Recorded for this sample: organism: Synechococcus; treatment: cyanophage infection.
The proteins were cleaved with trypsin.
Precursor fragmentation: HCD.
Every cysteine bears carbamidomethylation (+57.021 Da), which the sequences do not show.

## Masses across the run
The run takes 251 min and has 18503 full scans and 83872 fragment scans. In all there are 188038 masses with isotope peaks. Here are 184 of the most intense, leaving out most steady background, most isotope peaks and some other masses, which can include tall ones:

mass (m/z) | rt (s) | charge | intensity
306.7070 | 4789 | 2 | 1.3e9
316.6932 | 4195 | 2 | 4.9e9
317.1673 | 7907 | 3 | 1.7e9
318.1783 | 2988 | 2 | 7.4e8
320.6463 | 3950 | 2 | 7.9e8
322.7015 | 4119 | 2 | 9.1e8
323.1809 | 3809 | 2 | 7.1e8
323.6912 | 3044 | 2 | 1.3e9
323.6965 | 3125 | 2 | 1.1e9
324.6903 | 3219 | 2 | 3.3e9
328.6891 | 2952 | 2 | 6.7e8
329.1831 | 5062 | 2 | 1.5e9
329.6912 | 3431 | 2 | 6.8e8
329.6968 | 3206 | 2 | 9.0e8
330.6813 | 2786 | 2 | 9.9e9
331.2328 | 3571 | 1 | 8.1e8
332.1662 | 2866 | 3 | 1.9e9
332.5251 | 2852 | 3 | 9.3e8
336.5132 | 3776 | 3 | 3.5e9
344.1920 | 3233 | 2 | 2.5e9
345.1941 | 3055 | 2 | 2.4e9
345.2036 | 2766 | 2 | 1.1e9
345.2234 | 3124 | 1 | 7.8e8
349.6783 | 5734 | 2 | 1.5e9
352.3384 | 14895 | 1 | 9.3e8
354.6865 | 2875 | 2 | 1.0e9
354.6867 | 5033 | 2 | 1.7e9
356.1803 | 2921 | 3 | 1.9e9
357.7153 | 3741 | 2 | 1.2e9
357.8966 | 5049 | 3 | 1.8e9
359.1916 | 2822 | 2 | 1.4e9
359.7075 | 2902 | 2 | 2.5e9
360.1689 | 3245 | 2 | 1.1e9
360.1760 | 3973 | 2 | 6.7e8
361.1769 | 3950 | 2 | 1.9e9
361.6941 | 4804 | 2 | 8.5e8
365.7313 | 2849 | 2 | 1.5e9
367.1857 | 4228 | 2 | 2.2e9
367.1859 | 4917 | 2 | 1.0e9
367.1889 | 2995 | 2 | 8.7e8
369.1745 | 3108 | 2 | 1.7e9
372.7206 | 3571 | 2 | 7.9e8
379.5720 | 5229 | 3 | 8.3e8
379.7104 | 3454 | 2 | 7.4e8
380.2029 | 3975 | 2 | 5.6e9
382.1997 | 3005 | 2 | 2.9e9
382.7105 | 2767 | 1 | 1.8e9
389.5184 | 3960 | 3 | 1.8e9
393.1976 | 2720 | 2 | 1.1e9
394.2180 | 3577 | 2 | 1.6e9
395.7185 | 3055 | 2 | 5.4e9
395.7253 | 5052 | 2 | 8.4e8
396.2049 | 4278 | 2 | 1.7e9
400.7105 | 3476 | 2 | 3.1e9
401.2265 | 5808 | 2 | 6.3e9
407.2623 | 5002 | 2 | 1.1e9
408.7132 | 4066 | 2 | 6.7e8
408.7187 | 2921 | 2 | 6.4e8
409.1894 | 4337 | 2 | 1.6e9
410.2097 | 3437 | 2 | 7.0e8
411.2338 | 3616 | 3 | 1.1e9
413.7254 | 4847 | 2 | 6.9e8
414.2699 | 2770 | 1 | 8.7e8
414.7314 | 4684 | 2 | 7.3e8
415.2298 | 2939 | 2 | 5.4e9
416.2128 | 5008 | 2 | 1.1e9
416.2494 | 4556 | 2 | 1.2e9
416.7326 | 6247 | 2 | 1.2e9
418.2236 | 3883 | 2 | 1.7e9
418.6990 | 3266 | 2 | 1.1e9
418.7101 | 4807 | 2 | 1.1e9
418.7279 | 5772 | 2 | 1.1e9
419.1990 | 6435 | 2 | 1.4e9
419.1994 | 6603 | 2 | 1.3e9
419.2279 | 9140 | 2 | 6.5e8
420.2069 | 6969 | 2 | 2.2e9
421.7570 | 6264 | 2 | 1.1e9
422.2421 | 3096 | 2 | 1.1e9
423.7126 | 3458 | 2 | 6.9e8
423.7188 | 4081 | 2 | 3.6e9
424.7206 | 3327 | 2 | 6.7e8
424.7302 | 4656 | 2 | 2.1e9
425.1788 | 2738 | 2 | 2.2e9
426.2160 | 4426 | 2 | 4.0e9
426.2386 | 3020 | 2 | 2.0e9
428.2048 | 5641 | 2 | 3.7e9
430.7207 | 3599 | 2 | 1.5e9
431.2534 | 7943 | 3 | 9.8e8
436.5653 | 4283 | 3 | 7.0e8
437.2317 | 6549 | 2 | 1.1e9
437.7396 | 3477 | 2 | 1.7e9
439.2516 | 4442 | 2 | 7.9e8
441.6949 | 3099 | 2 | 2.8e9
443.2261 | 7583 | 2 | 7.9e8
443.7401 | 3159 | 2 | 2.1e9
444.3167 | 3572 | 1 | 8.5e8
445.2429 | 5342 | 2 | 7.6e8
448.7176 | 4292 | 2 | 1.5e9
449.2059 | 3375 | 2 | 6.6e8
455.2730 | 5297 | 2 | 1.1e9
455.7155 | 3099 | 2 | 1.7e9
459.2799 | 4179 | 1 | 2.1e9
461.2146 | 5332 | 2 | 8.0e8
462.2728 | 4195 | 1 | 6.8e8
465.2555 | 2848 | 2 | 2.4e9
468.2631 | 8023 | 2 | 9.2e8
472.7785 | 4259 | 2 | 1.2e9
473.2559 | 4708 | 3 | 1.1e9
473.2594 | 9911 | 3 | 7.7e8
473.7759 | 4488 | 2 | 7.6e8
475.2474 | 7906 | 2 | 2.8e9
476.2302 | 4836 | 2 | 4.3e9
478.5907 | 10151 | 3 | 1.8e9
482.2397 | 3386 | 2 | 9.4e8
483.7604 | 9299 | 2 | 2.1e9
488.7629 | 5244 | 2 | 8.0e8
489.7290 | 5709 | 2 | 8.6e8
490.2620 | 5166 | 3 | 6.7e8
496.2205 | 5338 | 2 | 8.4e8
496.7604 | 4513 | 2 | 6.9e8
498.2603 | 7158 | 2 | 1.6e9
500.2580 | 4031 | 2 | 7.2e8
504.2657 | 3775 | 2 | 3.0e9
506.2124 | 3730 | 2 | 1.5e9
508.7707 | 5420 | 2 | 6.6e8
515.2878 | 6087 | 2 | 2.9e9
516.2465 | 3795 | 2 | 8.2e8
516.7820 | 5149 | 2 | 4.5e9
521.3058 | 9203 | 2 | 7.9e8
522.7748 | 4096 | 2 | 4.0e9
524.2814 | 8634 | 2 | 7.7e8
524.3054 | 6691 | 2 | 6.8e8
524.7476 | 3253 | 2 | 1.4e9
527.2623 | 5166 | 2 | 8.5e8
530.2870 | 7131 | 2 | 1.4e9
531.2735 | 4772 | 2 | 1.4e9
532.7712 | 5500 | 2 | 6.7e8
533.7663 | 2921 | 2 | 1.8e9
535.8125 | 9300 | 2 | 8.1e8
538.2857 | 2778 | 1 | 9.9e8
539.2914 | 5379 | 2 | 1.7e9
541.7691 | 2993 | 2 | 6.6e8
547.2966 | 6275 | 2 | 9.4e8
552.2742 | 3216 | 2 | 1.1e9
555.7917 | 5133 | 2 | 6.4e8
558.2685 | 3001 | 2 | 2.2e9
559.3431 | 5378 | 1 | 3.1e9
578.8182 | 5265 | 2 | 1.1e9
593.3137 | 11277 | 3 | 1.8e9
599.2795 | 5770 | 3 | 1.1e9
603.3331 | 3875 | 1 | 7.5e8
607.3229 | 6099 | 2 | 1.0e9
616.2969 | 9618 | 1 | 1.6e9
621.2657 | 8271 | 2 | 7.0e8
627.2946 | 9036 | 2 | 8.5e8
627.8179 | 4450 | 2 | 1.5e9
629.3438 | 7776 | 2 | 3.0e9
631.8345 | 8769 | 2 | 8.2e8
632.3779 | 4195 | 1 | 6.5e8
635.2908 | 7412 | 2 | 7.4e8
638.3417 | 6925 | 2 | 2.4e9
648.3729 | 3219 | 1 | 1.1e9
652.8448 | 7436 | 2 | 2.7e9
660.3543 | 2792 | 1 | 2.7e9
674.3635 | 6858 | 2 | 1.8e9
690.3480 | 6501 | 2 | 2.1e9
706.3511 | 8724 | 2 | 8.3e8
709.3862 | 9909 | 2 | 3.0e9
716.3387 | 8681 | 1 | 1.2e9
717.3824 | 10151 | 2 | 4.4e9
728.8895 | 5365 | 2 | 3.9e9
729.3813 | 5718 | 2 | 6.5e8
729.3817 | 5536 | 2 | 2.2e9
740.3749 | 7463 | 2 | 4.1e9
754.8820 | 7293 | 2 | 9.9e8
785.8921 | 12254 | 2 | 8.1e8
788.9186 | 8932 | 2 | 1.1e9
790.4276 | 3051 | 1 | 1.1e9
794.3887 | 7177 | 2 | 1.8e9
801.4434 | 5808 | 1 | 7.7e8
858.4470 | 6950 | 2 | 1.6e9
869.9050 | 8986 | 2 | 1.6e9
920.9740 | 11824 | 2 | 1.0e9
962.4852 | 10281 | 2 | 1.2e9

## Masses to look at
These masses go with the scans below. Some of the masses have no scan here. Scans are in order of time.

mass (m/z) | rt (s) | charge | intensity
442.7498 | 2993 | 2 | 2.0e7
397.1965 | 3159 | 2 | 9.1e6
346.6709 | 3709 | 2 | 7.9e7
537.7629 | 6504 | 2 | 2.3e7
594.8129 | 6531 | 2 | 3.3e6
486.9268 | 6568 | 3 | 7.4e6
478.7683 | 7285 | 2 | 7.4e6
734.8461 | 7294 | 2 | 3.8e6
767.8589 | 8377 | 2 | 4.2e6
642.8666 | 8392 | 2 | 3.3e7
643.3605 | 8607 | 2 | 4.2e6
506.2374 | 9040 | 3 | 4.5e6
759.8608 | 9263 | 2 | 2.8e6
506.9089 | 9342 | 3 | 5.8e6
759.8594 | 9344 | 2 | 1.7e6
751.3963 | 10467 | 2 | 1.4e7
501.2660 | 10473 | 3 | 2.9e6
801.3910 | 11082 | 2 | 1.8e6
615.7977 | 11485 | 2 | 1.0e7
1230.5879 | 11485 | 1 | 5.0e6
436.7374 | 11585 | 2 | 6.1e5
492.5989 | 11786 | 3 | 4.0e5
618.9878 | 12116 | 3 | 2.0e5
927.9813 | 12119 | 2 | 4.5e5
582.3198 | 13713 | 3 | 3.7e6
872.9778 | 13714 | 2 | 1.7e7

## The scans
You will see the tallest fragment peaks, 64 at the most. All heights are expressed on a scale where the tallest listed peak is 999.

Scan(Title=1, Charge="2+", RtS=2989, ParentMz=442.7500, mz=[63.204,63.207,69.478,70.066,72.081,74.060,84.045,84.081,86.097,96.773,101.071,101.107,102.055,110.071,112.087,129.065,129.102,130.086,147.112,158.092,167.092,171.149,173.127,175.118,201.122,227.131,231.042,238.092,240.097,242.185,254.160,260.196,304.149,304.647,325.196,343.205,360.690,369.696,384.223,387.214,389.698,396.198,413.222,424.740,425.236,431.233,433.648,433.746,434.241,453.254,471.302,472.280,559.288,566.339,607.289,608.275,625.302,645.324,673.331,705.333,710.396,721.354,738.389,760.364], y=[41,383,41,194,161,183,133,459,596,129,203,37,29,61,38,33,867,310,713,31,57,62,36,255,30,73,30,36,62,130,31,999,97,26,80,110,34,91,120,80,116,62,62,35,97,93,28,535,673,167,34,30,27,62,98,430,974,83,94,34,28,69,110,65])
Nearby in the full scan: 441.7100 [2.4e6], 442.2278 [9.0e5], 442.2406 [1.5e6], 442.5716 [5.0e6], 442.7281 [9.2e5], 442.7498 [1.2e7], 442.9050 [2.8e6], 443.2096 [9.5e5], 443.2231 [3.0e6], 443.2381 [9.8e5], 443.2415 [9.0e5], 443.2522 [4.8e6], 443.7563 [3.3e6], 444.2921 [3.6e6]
Possible sequences:
1. QQRPDLK 90%
Assigned peaks:
260.196 y2
625.302 b5
129.102 y1-H2O
147.112 y1
434.241 prec-NH3++
86.097 immonium L/I
433.746 prec-H2O++
84.081 immonium K-NH3
608.275 b5-NH3
130.086 y1-NH3
101.071 a1
70.066 immonium P
84.045 immonium Q-NH3
242.185 y2-H2O
738.389 b6
607.289 b5-H2O
304.149 b5-H2O++
369.696 b6++
721.354 b6-NH3
240.097 b2-NH3
396.198 b3-NH3
413.222 b3
112.087 immonium R-NH3
101.107 immonium K
360.690 b6-H2O++
254.160 internal RP
472.280 y4
710.396 a6
304.647 b5-NH3++

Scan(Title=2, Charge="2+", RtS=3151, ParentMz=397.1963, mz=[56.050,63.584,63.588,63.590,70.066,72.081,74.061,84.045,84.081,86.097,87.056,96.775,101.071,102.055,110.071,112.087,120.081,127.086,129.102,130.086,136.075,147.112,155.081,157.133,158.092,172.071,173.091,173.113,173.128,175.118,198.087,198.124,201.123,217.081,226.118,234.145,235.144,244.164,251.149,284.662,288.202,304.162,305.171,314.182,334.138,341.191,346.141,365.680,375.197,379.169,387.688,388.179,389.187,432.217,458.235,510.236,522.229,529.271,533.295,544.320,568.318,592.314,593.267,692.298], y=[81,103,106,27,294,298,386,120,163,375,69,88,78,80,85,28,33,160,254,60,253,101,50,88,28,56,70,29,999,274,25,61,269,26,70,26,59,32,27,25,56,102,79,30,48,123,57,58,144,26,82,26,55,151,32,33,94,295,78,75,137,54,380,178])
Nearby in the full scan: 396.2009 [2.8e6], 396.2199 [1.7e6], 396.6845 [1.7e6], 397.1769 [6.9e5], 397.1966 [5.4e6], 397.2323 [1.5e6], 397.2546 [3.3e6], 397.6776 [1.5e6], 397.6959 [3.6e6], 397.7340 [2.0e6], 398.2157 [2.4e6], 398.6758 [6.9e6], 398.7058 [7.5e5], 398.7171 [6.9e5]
Possible sequences:
1. SLAAM(ox)ER 98%
Assigned peaks:
173.128 a2
593.267 y5
86.097 immonium L/I
529.271 y5-CH4SO
175.118 y1
201.123 b2
84.045 immonium E-H2O
304.162 y2
522.229 y4
102.055 immonium E
458.235 y4-CH4SO
244.164 a3
112.087 immonium R-NH3
158.092 y1-NH3

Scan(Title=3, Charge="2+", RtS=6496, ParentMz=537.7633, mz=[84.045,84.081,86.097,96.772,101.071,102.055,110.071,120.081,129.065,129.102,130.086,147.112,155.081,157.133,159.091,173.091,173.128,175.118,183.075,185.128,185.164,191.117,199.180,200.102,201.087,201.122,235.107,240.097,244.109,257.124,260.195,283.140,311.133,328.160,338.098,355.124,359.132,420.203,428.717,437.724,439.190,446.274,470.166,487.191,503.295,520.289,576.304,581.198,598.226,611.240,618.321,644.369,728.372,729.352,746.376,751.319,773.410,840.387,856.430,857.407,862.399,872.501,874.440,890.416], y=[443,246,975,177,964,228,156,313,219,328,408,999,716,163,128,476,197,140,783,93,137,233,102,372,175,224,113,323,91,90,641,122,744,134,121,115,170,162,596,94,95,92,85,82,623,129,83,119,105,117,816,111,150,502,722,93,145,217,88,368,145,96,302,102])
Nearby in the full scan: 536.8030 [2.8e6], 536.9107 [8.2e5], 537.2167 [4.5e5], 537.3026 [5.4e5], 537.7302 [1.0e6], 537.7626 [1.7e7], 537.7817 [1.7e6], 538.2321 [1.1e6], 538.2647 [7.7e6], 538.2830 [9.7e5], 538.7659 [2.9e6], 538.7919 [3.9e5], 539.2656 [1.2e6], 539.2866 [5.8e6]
Possible sequences:
1. EAQQDGWLK 99%
Assigned peaks:
147.112 y1
86.097 immonium L/I
101.071 immonium Q
618.321 y5
183.075 b2-H2O
311.133 b3-H2O
746.376 y6
260.195 y2
503.295 y4
428.717 y7-H2O++
729.352 y6-NH3
173.091 a2
84.045 immonium E-H2O
130.086 y1-NH3
200.102 internal AQ
857.407 y7-NH3
129.102 y1-H2O
874.440 y7
84.081 immonium K-NH3
102.055 a1
201.087 b2
359.132 internal DGW
728.372 y6-H2O
328.160 internal AQQ
159.091 immonium W
611.240 b6-H2O
439.190 b4-H2O
437.724 y7++
446.274 y3
244.109 internal GW
257.124 internal QQ
856.430 y7-H2O
487.191 internal QDGW

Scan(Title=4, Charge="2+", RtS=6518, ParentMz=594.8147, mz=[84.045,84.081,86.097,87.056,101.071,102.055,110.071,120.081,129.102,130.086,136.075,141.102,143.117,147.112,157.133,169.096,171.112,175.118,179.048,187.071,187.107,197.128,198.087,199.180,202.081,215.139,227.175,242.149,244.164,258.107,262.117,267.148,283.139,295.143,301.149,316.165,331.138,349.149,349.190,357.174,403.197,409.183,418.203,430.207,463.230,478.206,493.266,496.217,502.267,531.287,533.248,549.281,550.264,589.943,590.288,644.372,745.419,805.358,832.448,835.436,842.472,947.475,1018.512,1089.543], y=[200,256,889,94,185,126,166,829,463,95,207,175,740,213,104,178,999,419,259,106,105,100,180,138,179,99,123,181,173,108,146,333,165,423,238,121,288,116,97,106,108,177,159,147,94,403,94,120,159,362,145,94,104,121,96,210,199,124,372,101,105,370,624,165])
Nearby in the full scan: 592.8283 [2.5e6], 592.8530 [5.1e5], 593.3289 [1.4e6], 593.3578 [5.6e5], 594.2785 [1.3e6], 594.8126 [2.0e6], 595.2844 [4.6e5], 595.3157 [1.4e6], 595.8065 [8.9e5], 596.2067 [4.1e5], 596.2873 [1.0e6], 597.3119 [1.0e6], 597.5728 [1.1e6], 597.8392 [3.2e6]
Possible sequences:
1. VAADSTILNER 99%
Assigned peaks:
171.112 b2
86.097 immonium L/I
143.117 a2
1018.512 y9
175.118 y1
832.448 y7
947.475 y8
531.287 y4
644.372 y5
84.045 immonium E-H2O
745.419 y6
242.149 b3
1089.543 y10
418.203 y3
102.055 immonium E
258.107 internal AAD
357.174 b4
87.056 immonium N

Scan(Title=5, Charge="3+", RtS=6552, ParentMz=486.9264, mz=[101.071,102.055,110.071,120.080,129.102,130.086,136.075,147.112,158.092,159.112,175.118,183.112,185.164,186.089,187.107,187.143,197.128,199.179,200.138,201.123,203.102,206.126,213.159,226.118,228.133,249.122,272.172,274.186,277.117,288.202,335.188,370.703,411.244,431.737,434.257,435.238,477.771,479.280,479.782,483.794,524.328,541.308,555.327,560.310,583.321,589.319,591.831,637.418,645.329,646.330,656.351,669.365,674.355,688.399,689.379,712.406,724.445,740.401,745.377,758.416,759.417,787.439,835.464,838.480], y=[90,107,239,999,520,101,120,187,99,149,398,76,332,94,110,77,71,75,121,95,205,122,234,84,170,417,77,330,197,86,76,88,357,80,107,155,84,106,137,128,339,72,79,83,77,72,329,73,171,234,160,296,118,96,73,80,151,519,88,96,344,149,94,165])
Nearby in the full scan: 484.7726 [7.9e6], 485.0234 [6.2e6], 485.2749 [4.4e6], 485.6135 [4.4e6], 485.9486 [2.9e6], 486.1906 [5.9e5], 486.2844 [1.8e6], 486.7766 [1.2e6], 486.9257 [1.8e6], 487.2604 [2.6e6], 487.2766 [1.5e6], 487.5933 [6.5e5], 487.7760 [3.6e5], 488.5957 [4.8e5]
Possible sequences:
1. FETDKNSLLHVR 99%
Assigned peaks:
120.080 immonium F
249.122 a2
175.118 y1
411.244 y3
524.328 y4
274.186 y2
591.831 y10++
110.071 immonium H
277.117 b2
838.480 y7
656.351 y11++
724.445 y6
483.794 y8++
206.126 y3++
102.055 immonium E
158.092 y1-NH3
201.123 internal SL
583.321 y10-NH3++
183.112 internal SL-H2O
541.308 y9++

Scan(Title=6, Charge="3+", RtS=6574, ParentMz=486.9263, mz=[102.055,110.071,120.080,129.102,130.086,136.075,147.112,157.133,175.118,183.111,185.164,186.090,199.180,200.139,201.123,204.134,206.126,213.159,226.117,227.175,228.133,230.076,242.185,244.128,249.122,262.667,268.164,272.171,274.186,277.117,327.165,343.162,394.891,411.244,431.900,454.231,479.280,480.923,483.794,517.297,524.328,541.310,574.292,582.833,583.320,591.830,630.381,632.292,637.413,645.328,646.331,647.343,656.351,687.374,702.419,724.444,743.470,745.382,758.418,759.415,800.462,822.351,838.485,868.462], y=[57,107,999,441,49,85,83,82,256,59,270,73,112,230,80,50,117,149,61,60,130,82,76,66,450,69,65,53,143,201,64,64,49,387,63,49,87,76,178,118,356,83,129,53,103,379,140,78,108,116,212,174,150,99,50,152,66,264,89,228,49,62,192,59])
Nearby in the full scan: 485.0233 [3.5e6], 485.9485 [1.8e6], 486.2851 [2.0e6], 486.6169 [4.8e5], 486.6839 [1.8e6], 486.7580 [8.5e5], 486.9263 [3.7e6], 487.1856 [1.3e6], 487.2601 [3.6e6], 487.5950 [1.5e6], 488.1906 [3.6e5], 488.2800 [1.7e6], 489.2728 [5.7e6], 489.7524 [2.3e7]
Same precursor as scan 5 and at about the same time. The peaks in common include that scan's y3++, y4, y6, y7, y8++, y9++, y10++ and y11++.
Possible sequences:
1. FETDKNSLLHVR 99%
Assigned peaks:
120.080 immonium F
249.122 a2
411.244 y3
591.830 y10++
524.328 y4
175.118 y1
277.117 b2
838.485 y7
483.794 y8++
647.343 y11-H2O++
724.444 y6
656.351 y11++
274.186 y2
206.126 y3++
199.180 internal LL-CO
637.413 y5
110.071 immonium H
583.320 y10-NH3++
541.310 y9++
201.123 internal SL
480.923 prec-H2O+++
262.667 y4++
244.128 internal DK
822.351 b7
227.175 internal LL
183.111 internal SL-H2O
102.055 immonium E
394.891 y10+++

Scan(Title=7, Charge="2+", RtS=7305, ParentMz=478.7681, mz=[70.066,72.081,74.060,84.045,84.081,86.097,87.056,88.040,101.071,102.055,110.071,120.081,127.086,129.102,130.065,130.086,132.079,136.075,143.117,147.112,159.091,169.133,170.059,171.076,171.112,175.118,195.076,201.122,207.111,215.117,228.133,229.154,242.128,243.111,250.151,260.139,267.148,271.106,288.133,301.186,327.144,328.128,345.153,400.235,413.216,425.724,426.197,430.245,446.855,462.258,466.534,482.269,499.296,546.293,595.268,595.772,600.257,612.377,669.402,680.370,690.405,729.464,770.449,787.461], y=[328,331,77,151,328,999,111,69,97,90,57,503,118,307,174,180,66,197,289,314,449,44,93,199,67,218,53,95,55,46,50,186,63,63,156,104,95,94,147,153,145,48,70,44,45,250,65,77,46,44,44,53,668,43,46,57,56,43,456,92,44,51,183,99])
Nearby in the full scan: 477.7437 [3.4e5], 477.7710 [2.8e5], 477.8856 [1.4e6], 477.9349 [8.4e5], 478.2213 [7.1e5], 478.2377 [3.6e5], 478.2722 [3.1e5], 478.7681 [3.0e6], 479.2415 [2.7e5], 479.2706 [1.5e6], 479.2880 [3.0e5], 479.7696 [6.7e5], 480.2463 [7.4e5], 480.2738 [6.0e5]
Possible sequences:
1. WTGIPVQR 99%
Assigned peaks:
86.097 immonium L/I
499.296 y4
669.402 y6
159.091 immonium W
72.081 immonium V
70.066 immonium P
143.117 internal GI-CO
175.118 y1
770.449 y7
250.151 y4++
84.045 immonium Q-NH3
288.133 b2
327.144 b3-H2O
260.139 a2
101.071 immonium Q
74.060 immonium T
345.153 b3
171.112 internal GI
482.269 y4-NH3
228.133 internal VQ
612.377 y5

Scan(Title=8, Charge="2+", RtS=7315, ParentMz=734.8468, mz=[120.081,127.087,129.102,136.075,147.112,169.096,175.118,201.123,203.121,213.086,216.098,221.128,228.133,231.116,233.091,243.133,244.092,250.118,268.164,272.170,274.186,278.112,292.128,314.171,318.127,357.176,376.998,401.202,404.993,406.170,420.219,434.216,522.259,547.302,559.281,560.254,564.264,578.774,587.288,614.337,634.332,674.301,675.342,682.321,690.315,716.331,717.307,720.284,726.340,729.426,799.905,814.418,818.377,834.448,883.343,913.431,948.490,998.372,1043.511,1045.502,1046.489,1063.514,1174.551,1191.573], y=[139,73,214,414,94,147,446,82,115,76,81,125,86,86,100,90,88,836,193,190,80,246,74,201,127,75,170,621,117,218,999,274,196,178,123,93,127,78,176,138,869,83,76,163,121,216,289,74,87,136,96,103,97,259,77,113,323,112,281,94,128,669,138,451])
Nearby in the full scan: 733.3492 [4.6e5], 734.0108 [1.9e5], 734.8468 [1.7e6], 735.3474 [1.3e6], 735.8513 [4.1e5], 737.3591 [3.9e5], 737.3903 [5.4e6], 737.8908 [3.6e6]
Possible sequences:
1. NYQDNTVSLCVR 99%
Assigned peaks:
634.332 y5
250.118 a2
1063.514 y9
1191.573 y10
175.118 y1
136.075 immonium Y
948.490 y8
434.216 y3
834.448 y7
278.112 b2
406.170 b3
547.302 y4
587.288 y10-H2O++
1174.551 y10-NH3
1046.489 y9-NH3
1045.502 y9-H2O
244.092 internal QD
201.123 internal TV
216.098 internal NT
274.186 y2
292.128 internal YQ

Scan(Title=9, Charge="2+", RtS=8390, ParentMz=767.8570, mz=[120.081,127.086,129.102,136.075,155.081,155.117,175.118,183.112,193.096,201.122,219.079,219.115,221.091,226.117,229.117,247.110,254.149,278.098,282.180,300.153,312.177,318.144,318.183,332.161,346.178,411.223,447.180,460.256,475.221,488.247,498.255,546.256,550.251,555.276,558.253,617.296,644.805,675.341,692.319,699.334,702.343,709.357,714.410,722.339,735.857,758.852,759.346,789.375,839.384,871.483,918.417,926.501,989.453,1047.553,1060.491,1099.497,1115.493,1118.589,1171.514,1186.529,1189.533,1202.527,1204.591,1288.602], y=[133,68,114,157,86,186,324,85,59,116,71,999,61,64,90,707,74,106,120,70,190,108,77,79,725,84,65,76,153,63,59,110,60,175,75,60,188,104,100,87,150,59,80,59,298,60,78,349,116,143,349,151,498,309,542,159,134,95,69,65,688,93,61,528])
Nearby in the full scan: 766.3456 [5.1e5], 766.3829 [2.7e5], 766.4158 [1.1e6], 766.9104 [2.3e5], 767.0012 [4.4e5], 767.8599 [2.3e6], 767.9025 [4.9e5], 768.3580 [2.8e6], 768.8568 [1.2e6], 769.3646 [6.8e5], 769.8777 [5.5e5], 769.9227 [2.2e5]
Possible sequences:
1. M(ox)VVEAAESFGWHR 99%
Assigned peaks:
219.115 a2
346.178 b3
247.110 b2
1189.533 y10
1060.491 y9
1288.602 y11
989.453 y8
918.417 y7
789.375 y6
175.118 y1
735.857 prec-CH4SO++
312.177 y2
644.805 y11++
555.276 y4
475.221 b4
702.343 y5
120.081 immonium F
282.180 b3-CH4SO
201.122 internal VE-CO
546.256 b5
229.117 internal VE
183.112 b2-CH4SO
411.223 b4-CH4SO
759.346 prec-NH3++
318.183 a3
300.153 internal VEA
1171.514 y10-H2O
617.296 b6
758.852 prec-H2O++
498.255 y3

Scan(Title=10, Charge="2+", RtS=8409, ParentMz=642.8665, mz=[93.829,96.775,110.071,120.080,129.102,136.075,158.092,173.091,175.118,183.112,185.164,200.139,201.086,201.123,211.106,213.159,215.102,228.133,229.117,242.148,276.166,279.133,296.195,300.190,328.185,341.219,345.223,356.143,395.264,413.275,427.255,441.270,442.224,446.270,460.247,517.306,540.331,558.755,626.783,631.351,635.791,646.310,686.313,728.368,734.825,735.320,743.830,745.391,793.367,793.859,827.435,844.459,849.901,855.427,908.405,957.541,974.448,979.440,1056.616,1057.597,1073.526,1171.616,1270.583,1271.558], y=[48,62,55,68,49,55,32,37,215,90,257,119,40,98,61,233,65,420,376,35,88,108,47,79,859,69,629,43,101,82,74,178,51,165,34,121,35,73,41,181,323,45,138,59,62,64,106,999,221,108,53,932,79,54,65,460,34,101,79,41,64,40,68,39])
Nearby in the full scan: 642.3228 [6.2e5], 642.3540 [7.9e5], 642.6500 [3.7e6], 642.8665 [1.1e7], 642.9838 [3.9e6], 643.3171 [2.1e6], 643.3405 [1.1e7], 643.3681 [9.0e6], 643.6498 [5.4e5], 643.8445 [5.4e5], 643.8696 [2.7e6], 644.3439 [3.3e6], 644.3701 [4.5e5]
Possible sequences:
1. LDVLVNNAGITR 99%
Assigned peaks:
745.391 y7
844.459 y8
328.185 b3
957.541 y9
229.117 b2
185.164 internal VL-CO
213.159 internal VL
175.118 y1
631.351 y6
441.270 b4
446.270 y4
517.306 y5
201.123 a2
276.166 y2
413.275 a4
300.190 a3
1056.616 y10
427.255 internal DVLV
215.102 internal DV
211.106 b2-H2O
728.368 y7-NH3
827.435 y8-NH3
540.331 b5
242.148 internal AGI
158.092 y1-NH3

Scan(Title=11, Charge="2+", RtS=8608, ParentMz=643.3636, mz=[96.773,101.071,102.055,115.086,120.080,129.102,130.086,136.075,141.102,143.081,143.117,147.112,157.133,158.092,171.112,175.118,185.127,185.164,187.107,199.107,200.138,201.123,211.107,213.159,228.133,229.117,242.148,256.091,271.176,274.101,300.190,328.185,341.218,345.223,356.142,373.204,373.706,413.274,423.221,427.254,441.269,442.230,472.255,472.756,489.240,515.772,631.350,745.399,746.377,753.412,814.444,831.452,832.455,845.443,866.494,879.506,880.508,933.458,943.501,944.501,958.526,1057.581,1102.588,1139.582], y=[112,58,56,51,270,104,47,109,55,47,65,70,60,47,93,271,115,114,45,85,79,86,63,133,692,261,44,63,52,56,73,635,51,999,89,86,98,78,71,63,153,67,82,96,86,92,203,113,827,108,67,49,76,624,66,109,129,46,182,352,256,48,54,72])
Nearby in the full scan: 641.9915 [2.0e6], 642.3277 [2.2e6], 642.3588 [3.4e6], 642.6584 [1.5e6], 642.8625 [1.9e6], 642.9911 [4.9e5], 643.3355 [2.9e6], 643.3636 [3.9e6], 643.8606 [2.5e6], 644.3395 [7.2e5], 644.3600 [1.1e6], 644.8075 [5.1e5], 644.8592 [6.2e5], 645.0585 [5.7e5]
Relative to scan 10, this peptide measures about 0.99 Da heavier. The peaks in common include scan 10's b2, b3, b4, y1 and y6. Moved by the same mass: that scan's y7 to 746.377, y8 to 845.443, y9 to 958.526.
Possible sequences:
1. LDVLVN(deam)NAGITR 90%
Assigned peaks:
746.377 y7
328.185 b3
845.443 y8
175.118 y1
229.117 b2
958.526 y9
631.350 y6
441.269 b4
201.123 a2
413.274 a4
300.190 a3
423.221 y8++
442.230 internal LVN(deam)N
211.107 b2-H2O
427.254 internal DVLV
158.092 y1-NH3
242.148 internal AGI

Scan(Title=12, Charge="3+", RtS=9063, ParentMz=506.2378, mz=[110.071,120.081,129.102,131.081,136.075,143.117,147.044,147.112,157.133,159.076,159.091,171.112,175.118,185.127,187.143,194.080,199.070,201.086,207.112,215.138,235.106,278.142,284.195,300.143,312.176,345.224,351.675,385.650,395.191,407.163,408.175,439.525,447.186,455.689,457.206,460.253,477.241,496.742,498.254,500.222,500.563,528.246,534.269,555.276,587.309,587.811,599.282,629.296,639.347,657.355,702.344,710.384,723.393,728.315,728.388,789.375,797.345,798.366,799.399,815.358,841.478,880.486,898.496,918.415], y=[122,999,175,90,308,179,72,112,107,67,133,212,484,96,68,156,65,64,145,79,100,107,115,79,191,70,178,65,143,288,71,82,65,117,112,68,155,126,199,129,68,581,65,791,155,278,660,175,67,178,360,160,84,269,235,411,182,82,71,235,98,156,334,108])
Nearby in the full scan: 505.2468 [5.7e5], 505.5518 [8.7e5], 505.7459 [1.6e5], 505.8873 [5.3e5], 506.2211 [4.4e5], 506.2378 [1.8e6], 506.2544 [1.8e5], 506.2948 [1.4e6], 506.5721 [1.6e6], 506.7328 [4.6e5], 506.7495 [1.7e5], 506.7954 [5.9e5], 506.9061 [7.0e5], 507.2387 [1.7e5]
Relative to scan 9, this peptide measures about 18.01 Da lighter. Recurring here: that scan's y1, y2, y3, y4, y5, y6 and y7. Shifted by that mass: scan 9's b4 to 457.206, b5 to 528.246, b6 to 599.282.
Possible sequences:
1. M(ox)VVE(-h2o)AAESFGWHR 85%
Assigned peaks:
120.081 immonium F
555.276 y4
599.282 b6
528.246 b5
175.118 y1
789.375 y6
702.344 y5
815.358 b8
498.254 y3
312.176 y2
797.345 b8-H2O
351.675 y5++
207.112 internal SF-CO
395.191 y6++
159.091 immonium W
110.071 immonium H
457.206 b4
918.415 y7
278.142 y4++
235.106 internal SF
500.563 prec-NH3+++
201.086 internal AE

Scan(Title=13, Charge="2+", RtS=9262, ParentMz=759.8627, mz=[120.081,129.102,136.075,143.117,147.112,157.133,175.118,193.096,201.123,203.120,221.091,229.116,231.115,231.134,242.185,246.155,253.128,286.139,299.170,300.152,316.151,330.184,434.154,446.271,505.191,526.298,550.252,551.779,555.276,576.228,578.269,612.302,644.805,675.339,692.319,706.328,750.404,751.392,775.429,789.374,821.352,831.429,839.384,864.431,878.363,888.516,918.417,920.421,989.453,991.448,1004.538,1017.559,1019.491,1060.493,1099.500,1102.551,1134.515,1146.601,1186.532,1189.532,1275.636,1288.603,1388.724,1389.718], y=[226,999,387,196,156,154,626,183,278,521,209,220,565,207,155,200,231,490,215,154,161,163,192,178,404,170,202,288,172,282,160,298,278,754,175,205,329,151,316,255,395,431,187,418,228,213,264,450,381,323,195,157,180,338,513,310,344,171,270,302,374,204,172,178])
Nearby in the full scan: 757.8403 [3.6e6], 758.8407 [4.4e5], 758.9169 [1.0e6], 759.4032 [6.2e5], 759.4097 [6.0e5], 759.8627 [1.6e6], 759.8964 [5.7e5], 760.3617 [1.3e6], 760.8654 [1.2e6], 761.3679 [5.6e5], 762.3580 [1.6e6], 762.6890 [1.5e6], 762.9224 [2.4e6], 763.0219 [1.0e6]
Relative to scan 9, this peptide measures about 15.99 Da lighter. Shared peaks include scan 9's y4, y6, y7, y8, y9, y10, y11 and y11++. Moved by the same mass: scan 9's b2 to 231.115, b3 to 330.184.
Possible sequences:
1. MVVEAAESFGWHR 99%
Assigned peaks:
175.118 y1
231.115 b2
203.120 a2
989.453 y8
1060.493 y9
1189.532 y10
644.805 y11++
918.417 y7
789.374 y6
120.081 immonium F
1288.603 y11
555.276 y4
330.184 b3
300.152 internal VEA
Apparently also in the isolation window: KLEEELSLESIAR/2 at m/z 758.91, with b2 242.185, y2 246.155, y4 446.271, y7 775.429, y8 888.516, y9 1017.559, y10 1146.601, y11 1275.636, y12 1388.724

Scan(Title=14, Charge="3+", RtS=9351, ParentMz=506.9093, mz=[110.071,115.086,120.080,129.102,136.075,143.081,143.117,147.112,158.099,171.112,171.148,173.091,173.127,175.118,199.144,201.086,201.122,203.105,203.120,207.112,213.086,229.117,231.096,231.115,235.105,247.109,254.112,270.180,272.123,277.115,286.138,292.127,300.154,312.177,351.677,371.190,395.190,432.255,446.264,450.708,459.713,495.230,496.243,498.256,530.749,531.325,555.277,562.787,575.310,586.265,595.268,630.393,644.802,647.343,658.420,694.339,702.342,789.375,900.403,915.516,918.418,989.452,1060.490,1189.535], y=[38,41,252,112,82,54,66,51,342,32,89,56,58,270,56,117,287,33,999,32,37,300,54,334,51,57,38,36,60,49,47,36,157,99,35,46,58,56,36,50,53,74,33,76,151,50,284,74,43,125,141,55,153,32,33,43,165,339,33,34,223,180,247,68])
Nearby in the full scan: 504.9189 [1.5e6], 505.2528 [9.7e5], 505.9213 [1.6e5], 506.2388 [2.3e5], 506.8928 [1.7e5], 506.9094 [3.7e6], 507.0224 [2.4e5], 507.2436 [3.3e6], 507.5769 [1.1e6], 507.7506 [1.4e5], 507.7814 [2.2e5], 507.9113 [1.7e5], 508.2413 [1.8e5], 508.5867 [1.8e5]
The same neutral mass as scan 13, in a different charge state. Recurring here: scan 13's y1, y4, y6, y7, y8, y9, y10 and y11++.
Possible sequences:
1. MVVEAAESFGWHR 99%
Assigned peaks:
203.120 a2
789.375 y6
231.115 b2
229.117 internal VE
201.122 internal VE-CO
555.277 y4
175.118 y1
120.080 immonium F
1060.490 y9
918.418 y7
989.452 y8
702.342 y5
300.154 internal VEA
644.802 y11++
530.749 y9++
595.268 y10++
586.265 y10-H2O++
201.086 internal EA
312.177 y2
171.148 internal VV-CO
498.256 y3
495.230 y8++
1189.535 y10
272.123 internal EAA
395.190 y6++
173.091 internal EA-CO
199.144 internal VV
143.081 internal AA
459.713 y7++
235.105 internal SF
450.708 y7-H2O++
371.190 internal VEAA
694.339 y12++
115.086 internal AA-CO
254.112 internal EAA-H2O
110.071 immonium H
292.127 internal SFG
351.677 y5++
900.403 y7-H2O
207.112 internal SF-CO

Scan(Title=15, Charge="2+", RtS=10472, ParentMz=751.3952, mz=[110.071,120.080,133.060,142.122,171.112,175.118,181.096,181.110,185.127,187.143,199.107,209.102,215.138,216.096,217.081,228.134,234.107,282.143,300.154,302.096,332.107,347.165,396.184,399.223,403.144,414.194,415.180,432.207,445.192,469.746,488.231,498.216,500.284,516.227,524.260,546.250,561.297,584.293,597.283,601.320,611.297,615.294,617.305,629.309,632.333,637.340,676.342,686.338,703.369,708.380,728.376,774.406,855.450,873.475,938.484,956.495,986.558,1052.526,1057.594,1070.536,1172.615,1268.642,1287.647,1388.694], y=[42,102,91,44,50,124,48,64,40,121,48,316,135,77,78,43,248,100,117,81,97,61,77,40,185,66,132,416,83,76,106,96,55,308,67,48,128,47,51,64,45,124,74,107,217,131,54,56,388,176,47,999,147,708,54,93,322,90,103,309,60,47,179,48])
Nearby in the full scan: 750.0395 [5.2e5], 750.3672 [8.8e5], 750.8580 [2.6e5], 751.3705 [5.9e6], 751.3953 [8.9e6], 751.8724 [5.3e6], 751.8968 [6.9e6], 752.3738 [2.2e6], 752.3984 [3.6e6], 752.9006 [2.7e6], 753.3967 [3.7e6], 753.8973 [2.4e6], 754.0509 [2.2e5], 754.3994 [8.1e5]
Possible sequences:
1. ITDDALVAAATLGDR 99%
Assigned peaks:
774.406 y8
873.475 y9
703.369 y7
986.558 y10
516.227 b5
632.333 y6
403.144 internal TDDA
1287.647 y13
215.138 b2
415.180 internal DDAL
561.297 y5
175.118 y1
187.143 a2
300.154 internal DAL
629.309 b6
488.231 a5
1057.594 y11
332.107 internal TDD
498.216 b5-H2O
445.192 b4
302.096 internal DDA
217.081 internal TD
601.320 a6
347.165 y3
1172.615 y12
686.338 y7-NH3
171.112 internal VA
1388.694 y14
728.376 b7
611.297 b6-H2O
185.127 internal AL
399.223 internal DALV

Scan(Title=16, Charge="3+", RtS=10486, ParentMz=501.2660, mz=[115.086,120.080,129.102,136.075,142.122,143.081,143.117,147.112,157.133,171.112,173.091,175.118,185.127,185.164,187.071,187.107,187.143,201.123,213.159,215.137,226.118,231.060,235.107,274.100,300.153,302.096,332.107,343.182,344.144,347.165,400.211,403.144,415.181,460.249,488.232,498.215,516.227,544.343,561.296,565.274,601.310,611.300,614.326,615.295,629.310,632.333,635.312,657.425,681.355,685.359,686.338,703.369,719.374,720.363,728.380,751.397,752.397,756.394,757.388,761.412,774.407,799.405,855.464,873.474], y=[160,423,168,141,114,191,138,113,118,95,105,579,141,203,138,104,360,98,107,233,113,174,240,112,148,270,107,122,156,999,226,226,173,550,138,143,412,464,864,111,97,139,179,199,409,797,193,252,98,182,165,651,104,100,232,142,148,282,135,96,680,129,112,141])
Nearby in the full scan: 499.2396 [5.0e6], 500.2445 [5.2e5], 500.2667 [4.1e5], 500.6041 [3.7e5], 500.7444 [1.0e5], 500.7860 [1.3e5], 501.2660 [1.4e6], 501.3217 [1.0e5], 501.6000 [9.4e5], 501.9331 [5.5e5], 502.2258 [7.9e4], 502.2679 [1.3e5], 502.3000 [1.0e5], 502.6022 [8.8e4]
The same neutral mass as scan 15, in a different charge state and at about the same time. Recurring here: scan 15's b7, y1, y3, y5, y6, y7, y8 and y9.
Possible sequences:
1. ITDDALVAAATLGDR 99%
Assigned peaks:
347.165 y3
561.296 y5
632.333 y6
774.407 y8
703.369 y7
175.118 y1
460.249 y4
516.227 b5
629.310 b6
187.143 a2
756.394 y8-H2O
302.096 internal DDA
215.137 b2
728.380 b7
403.144 internal TDDA
185.164 internal LV-CO
143.081 internal AA
685.359 y7-H2O
614.326 y6-H2O
231.060 internal DD
415.181 internal DDAL
686.338 y7-NH3
115.086 internal AA-CO
300.153 internal DAL
498.215 b5-H2O
751.397 prec++
185.127 internal AL
873.474 y9
611.300 b6-H2O
488.232 a5
143.117 internal VA-CO
187.071 internal DA
343.182 y7-H2O++
157.133 internal AL-CO
855.464 y9-H2O
213.159 internal LV
332.107 internal TDD
173.091 internal AT
171.112 internal VA

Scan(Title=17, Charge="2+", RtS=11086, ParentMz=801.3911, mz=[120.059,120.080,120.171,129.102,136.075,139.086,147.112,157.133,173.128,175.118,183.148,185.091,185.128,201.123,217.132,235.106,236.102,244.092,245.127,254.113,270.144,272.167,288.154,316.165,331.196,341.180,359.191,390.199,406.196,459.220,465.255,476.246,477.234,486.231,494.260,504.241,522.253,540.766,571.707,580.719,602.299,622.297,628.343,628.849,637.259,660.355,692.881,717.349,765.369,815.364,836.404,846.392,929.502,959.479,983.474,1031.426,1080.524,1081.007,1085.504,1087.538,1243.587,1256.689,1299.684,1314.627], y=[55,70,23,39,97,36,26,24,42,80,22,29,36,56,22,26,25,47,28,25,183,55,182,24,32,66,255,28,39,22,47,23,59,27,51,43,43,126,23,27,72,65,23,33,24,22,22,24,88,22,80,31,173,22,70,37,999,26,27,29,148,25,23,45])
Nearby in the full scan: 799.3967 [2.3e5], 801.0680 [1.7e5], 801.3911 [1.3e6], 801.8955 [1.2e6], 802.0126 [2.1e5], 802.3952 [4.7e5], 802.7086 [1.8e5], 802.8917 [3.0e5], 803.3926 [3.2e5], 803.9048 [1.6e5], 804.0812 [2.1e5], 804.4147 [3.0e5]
Possible sequences:
1. SSLAYPFAYGCIPR 99%
Assigned peaks:
1080.524 y9
359.191 b4
270.144 b3-H2O
288.154 b3
1243.587 y10
540.766 y9++
136.075 immonium Y
765.369 y6
836.404 y7
175.118 y1
602.299 y5
983.474 y8
120.080 immonium F
341.180 b4-H2O
622.297 y10++
201.123 internal SL
272.167 y2
494.260 a5
1314.627 y11
504.241 b5-H2O
522.253 b5
173.128 internal SL-CO
185.128 internal LA
331.196 a4
245.127 internal PF
235.106 internal AY
316.165 internal PFA
157.133 internal LA-CO
217.132 internal PF-CO

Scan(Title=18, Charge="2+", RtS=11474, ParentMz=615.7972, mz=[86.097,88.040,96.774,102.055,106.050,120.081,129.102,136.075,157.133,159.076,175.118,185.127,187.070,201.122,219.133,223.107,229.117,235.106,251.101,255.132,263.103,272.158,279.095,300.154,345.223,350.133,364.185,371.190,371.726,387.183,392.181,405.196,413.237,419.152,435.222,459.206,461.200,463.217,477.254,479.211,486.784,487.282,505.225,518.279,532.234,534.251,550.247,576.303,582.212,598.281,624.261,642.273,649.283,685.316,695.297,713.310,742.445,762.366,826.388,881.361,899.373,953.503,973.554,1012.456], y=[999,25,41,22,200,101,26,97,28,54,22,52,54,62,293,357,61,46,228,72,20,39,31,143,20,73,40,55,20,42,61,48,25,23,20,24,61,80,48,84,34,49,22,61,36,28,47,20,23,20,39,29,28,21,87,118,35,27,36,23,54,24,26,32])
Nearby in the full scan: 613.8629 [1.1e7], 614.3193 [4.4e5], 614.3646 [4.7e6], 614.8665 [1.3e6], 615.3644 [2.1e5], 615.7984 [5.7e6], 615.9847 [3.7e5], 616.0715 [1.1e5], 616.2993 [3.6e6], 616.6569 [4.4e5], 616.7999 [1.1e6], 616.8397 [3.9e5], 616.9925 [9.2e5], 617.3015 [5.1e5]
Possible sequences:
1. SYLDYAIN(deam)ALS 99%
Assigned peaks:
86.097 immonium L/I
223.107 a2
219.133 y2
251.101 b2
106.050 y1
300.154 internal AIN(deam)
713.310 b6
136.075 immonium Y
695.297 b6-H2O
479.211 b4
463.217 internal LDYA
350.133 internal DYA
201.122 y2-H2O
392.181 internal YLD
229.117 internal LD
518.279 y5
461.200 b4-H2O
371.190 internal AIN(deam)A
159.076 internal N(deam)A-CO
187.070 internal N(deam)A
185.127 internal AI
405.196 y4
235.106 internal YA
387.183 y4-H2O
364.185 b3
272.158 y3-H2O
624.261 b5-H2O
826.388 b7
1012.456 b9
279.095 internal DY
642.273 b5
157.133 internal AI-CO
413.237 internal IN(deam)AL
88.040 y1-H2O
685.316 a6

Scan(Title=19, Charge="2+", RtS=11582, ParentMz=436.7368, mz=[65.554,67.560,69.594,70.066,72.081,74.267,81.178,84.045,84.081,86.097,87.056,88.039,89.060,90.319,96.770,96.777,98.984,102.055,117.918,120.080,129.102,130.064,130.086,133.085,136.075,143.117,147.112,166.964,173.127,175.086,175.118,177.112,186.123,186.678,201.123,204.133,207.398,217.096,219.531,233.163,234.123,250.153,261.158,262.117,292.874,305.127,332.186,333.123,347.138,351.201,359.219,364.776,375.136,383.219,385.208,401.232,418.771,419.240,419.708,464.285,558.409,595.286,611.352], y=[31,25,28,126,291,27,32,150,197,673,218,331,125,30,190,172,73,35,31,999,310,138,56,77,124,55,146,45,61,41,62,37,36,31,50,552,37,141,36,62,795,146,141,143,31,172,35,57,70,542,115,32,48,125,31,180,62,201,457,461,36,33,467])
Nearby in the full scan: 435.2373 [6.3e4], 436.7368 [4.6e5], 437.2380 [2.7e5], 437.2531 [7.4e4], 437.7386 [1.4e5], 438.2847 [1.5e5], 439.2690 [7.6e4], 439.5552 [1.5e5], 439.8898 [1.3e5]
Possible sequences:
1. NFFLFGK 98%
Assigned peaks:
120.080 immonium F
234.123 a2
86.097 immonium L/I
204.133 y2
351.201 y3
611.352 y5
464.285 y4
129.102 y1-H2O
87.056 a1
84.081 immonium K-NH3
147.112 y1
262.117 b2
261.158 internal FL
233.163 internal FL-CO
130.086 y1-NH3
186.123 y2-H2O

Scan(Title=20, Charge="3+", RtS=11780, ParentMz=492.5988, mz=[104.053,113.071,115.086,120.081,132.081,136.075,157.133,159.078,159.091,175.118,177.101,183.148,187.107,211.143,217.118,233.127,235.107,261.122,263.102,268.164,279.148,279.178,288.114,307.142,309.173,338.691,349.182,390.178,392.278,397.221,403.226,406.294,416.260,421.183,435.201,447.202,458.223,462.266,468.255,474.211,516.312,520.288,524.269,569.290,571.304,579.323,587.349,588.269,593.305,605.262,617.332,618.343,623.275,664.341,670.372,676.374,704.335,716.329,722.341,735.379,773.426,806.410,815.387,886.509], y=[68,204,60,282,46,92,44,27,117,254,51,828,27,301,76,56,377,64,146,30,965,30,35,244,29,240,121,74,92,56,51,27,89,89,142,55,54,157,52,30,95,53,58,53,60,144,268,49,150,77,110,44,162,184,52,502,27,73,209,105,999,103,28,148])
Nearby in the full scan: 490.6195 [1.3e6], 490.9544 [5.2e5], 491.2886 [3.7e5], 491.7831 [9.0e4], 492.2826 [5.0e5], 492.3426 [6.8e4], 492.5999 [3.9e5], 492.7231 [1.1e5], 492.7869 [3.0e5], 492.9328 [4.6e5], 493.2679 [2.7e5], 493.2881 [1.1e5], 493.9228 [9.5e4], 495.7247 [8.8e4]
Possible sequences:
1. IADSALVAAAMLSSR 90%
Assigned peaks:
175.118 y1
664.341 y6
462.266 y4
593.305 y5
349.182 y3
735.379 y7
806.410 y8
104.053 immonium M
571.304 b6
458.223 b5
670.372 b7
157.133 a2

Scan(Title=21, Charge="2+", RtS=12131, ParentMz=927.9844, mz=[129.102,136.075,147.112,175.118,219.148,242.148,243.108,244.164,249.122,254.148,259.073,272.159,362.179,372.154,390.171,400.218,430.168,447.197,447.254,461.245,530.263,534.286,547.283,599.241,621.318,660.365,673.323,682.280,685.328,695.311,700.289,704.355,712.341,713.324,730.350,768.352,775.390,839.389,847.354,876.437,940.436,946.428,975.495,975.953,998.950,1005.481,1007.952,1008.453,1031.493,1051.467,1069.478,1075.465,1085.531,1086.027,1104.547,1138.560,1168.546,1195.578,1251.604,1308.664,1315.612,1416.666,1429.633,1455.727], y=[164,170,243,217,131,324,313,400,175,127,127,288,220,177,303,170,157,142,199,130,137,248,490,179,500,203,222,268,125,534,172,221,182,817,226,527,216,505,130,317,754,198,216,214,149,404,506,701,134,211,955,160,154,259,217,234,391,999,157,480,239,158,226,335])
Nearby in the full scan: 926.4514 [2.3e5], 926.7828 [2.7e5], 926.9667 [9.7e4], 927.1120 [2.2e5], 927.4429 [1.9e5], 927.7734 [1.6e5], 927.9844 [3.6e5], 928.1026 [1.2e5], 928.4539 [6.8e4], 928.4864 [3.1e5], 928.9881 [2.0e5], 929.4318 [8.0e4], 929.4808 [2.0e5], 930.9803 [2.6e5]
Possible sequences:
1. SAIQFIGYDSILTSDPK 90%
Assigned peaks:
1195.578 b11
547.283 b5
1308.664 b12
244.164 y2
1455.727 y13
272.159 b3
147.112 y1
1138.560 y10
975.495 y9
660.365 b6
400.218 b4
136.075 immonium Y
129.102 y1-H2O
530.263 b5-NH3
254.148 b3-H2O

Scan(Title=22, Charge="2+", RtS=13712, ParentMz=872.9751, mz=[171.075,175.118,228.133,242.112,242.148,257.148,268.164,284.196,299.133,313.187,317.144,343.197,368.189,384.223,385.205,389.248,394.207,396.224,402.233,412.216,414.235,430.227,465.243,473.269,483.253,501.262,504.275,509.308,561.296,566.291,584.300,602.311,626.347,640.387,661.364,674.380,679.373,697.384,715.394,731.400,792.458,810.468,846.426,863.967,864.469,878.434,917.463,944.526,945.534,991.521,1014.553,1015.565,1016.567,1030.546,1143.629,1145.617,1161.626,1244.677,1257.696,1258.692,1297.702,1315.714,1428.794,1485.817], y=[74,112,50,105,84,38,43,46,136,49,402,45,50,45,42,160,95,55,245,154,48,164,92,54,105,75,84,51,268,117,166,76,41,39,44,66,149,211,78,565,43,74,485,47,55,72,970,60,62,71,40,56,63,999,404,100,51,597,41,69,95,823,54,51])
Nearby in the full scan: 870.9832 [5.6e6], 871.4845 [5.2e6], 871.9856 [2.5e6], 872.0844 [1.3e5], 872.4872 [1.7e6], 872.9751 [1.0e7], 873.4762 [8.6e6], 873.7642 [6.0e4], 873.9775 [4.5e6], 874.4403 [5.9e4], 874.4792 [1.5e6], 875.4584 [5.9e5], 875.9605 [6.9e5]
Possible sequences:
1. STAGIATLLADGLGDTIR 99%
Assigned peaks:
1030.546 y10
917.463 y9
1315.714 y13
1244.677 y12
731.400 y7
846.426 y8
1143.629 y11
317.144 b4
561.296 y5
402.233 a5
697.384 b8-H2O
584.300 b7-H2O
430.227 b5
389.248 y3
412.216 b5-H2O
299.133 b4-H2O
175.118 y1
483.253 b6-H2O
242.112 b3-H2O
1297.702 y13-H2O
242.148 internal AGI
504.275 y4
715.394 b8
602.311 b7
501.262 b6
171.075 b2-H2O
810.468 b9-H2O
674.380 y6
864.469 prec-H2O++ M+1
1428.794 y14
473.269 a6
1485.817 y15
228.133 internal GLG
313.187 internal AGIA
863.967 prec-H2O++
343.197 internal TAGI
Apparently also in the isolation window: VALVEAGIIGMTVSEVR/2 at m/z 872.49, with b3 284.196, y8 878.434, y9 991.521, y11 1161.626

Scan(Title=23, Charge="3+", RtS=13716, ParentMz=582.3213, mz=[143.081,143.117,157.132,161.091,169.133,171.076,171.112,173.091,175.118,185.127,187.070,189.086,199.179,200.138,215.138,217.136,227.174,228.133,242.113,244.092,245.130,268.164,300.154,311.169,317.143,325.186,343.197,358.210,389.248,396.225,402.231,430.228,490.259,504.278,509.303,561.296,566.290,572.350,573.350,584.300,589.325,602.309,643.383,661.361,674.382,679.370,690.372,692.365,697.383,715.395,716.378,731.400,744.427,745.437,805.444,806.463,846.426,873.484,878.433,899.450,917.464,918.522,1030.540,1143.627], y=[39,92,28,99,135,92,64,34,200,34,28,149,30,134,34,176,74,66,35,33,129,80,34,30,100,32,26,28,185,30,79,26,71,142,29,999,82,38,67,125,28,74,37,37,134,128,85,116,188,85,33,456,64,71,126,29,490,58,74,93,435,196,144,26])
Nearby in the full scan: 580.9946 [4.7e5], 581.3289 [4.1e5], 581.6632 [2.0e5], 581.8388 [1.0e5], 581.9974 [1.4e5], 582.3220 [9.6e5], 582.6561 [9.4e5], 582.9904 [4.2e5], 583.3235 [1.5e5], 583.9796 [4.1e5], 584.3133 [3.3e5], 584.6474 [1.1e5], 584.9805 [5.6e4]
The same neutral mass as scan 22, in a different charge state and at about the same time. Recurring here: that scan's y4, y5, y6, y7, y8, y9, y10 and y11.
Possible sequences:
1. STAGIATLLADGLGDTIR 99%
Assigned peaks:
561.296 y5
846.426 y8
731.400 y7
917.464 y9
175.118 y1
697.383 b8-H2O
389.248 y3
189.086 b2
1030.540 y10
504.278 y4
674.382 y6
584.300 b7-H2O
317.143 b4
161.091 a2
899.450 y9-H2O
143.117 internal GI-CO
171.076 b2-H2O
715.395 b8
402.231 a5
602.309 b7
227.174 internal LL
228.133 internal GLG
171.112 internal GI
242.113 b3-H2O
185.127 internal IA
215.138 internal TL
300.154 internal LAD
173.091 internal TA
244.092 internal ADG
199.179 internal LL-CO
187.070 internal AD
157.132 internal IA-CO
1143.627 y11
343.197 internal TAGI
430.228 b5

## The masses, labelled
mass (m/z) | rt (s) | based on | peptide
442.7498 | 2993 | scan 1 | QQRPDLK
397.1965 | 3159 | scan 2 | SLAAM(ox)ER
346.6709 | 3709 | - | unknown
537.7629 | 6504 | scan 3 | EAQQDGWLK
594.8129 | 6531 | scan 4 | VAADSTILNER
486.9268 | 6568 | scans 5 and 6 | FETDKNSLLHVR
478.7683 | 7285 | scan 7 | WTGIPVQR
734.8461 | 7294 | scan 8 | NYQDNTVSLCVR
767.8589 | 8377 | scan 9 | M(ox)VVEAAESFGWHR
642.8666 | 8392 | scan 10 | LDVLVNNAGITR
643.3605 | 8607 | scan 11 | LDVLVN(deam)NAGITR
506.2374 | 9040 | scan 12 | M(ox)VVE(-h2o)AAESFGWHR
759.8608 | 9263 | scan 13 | MVVEAAESFGWHR
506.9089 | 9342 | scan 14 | MVVEAAESFGWHR
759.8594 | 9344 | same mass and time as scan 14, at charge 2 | MVVEAAESFGWHR
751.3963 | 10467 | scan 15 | ITDDALVAAATLGDR
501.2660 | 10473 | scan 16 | ITDDALVAAATLGDR
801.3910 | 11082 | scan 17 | SSLAYPFAYGCIPR
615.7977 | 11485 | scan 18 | SYLDYAIN(deam)ALS
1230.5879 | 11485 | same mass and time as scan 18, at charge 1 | SYLDYAIN(deam)ALS
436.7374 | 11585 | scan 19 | NFFLFGK
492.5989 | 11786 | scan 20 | IADSALVAAAMLSSR
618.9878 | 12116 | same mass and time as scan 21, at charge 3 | SAIQFIGYDSILTSDPK
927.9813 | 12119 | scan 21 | SAIQFIGYDSILTSDPK
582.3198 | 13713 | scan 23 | STAGIATLLADGLGDTIR
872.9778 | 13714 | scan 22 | STAGIATLLADGLGDTIR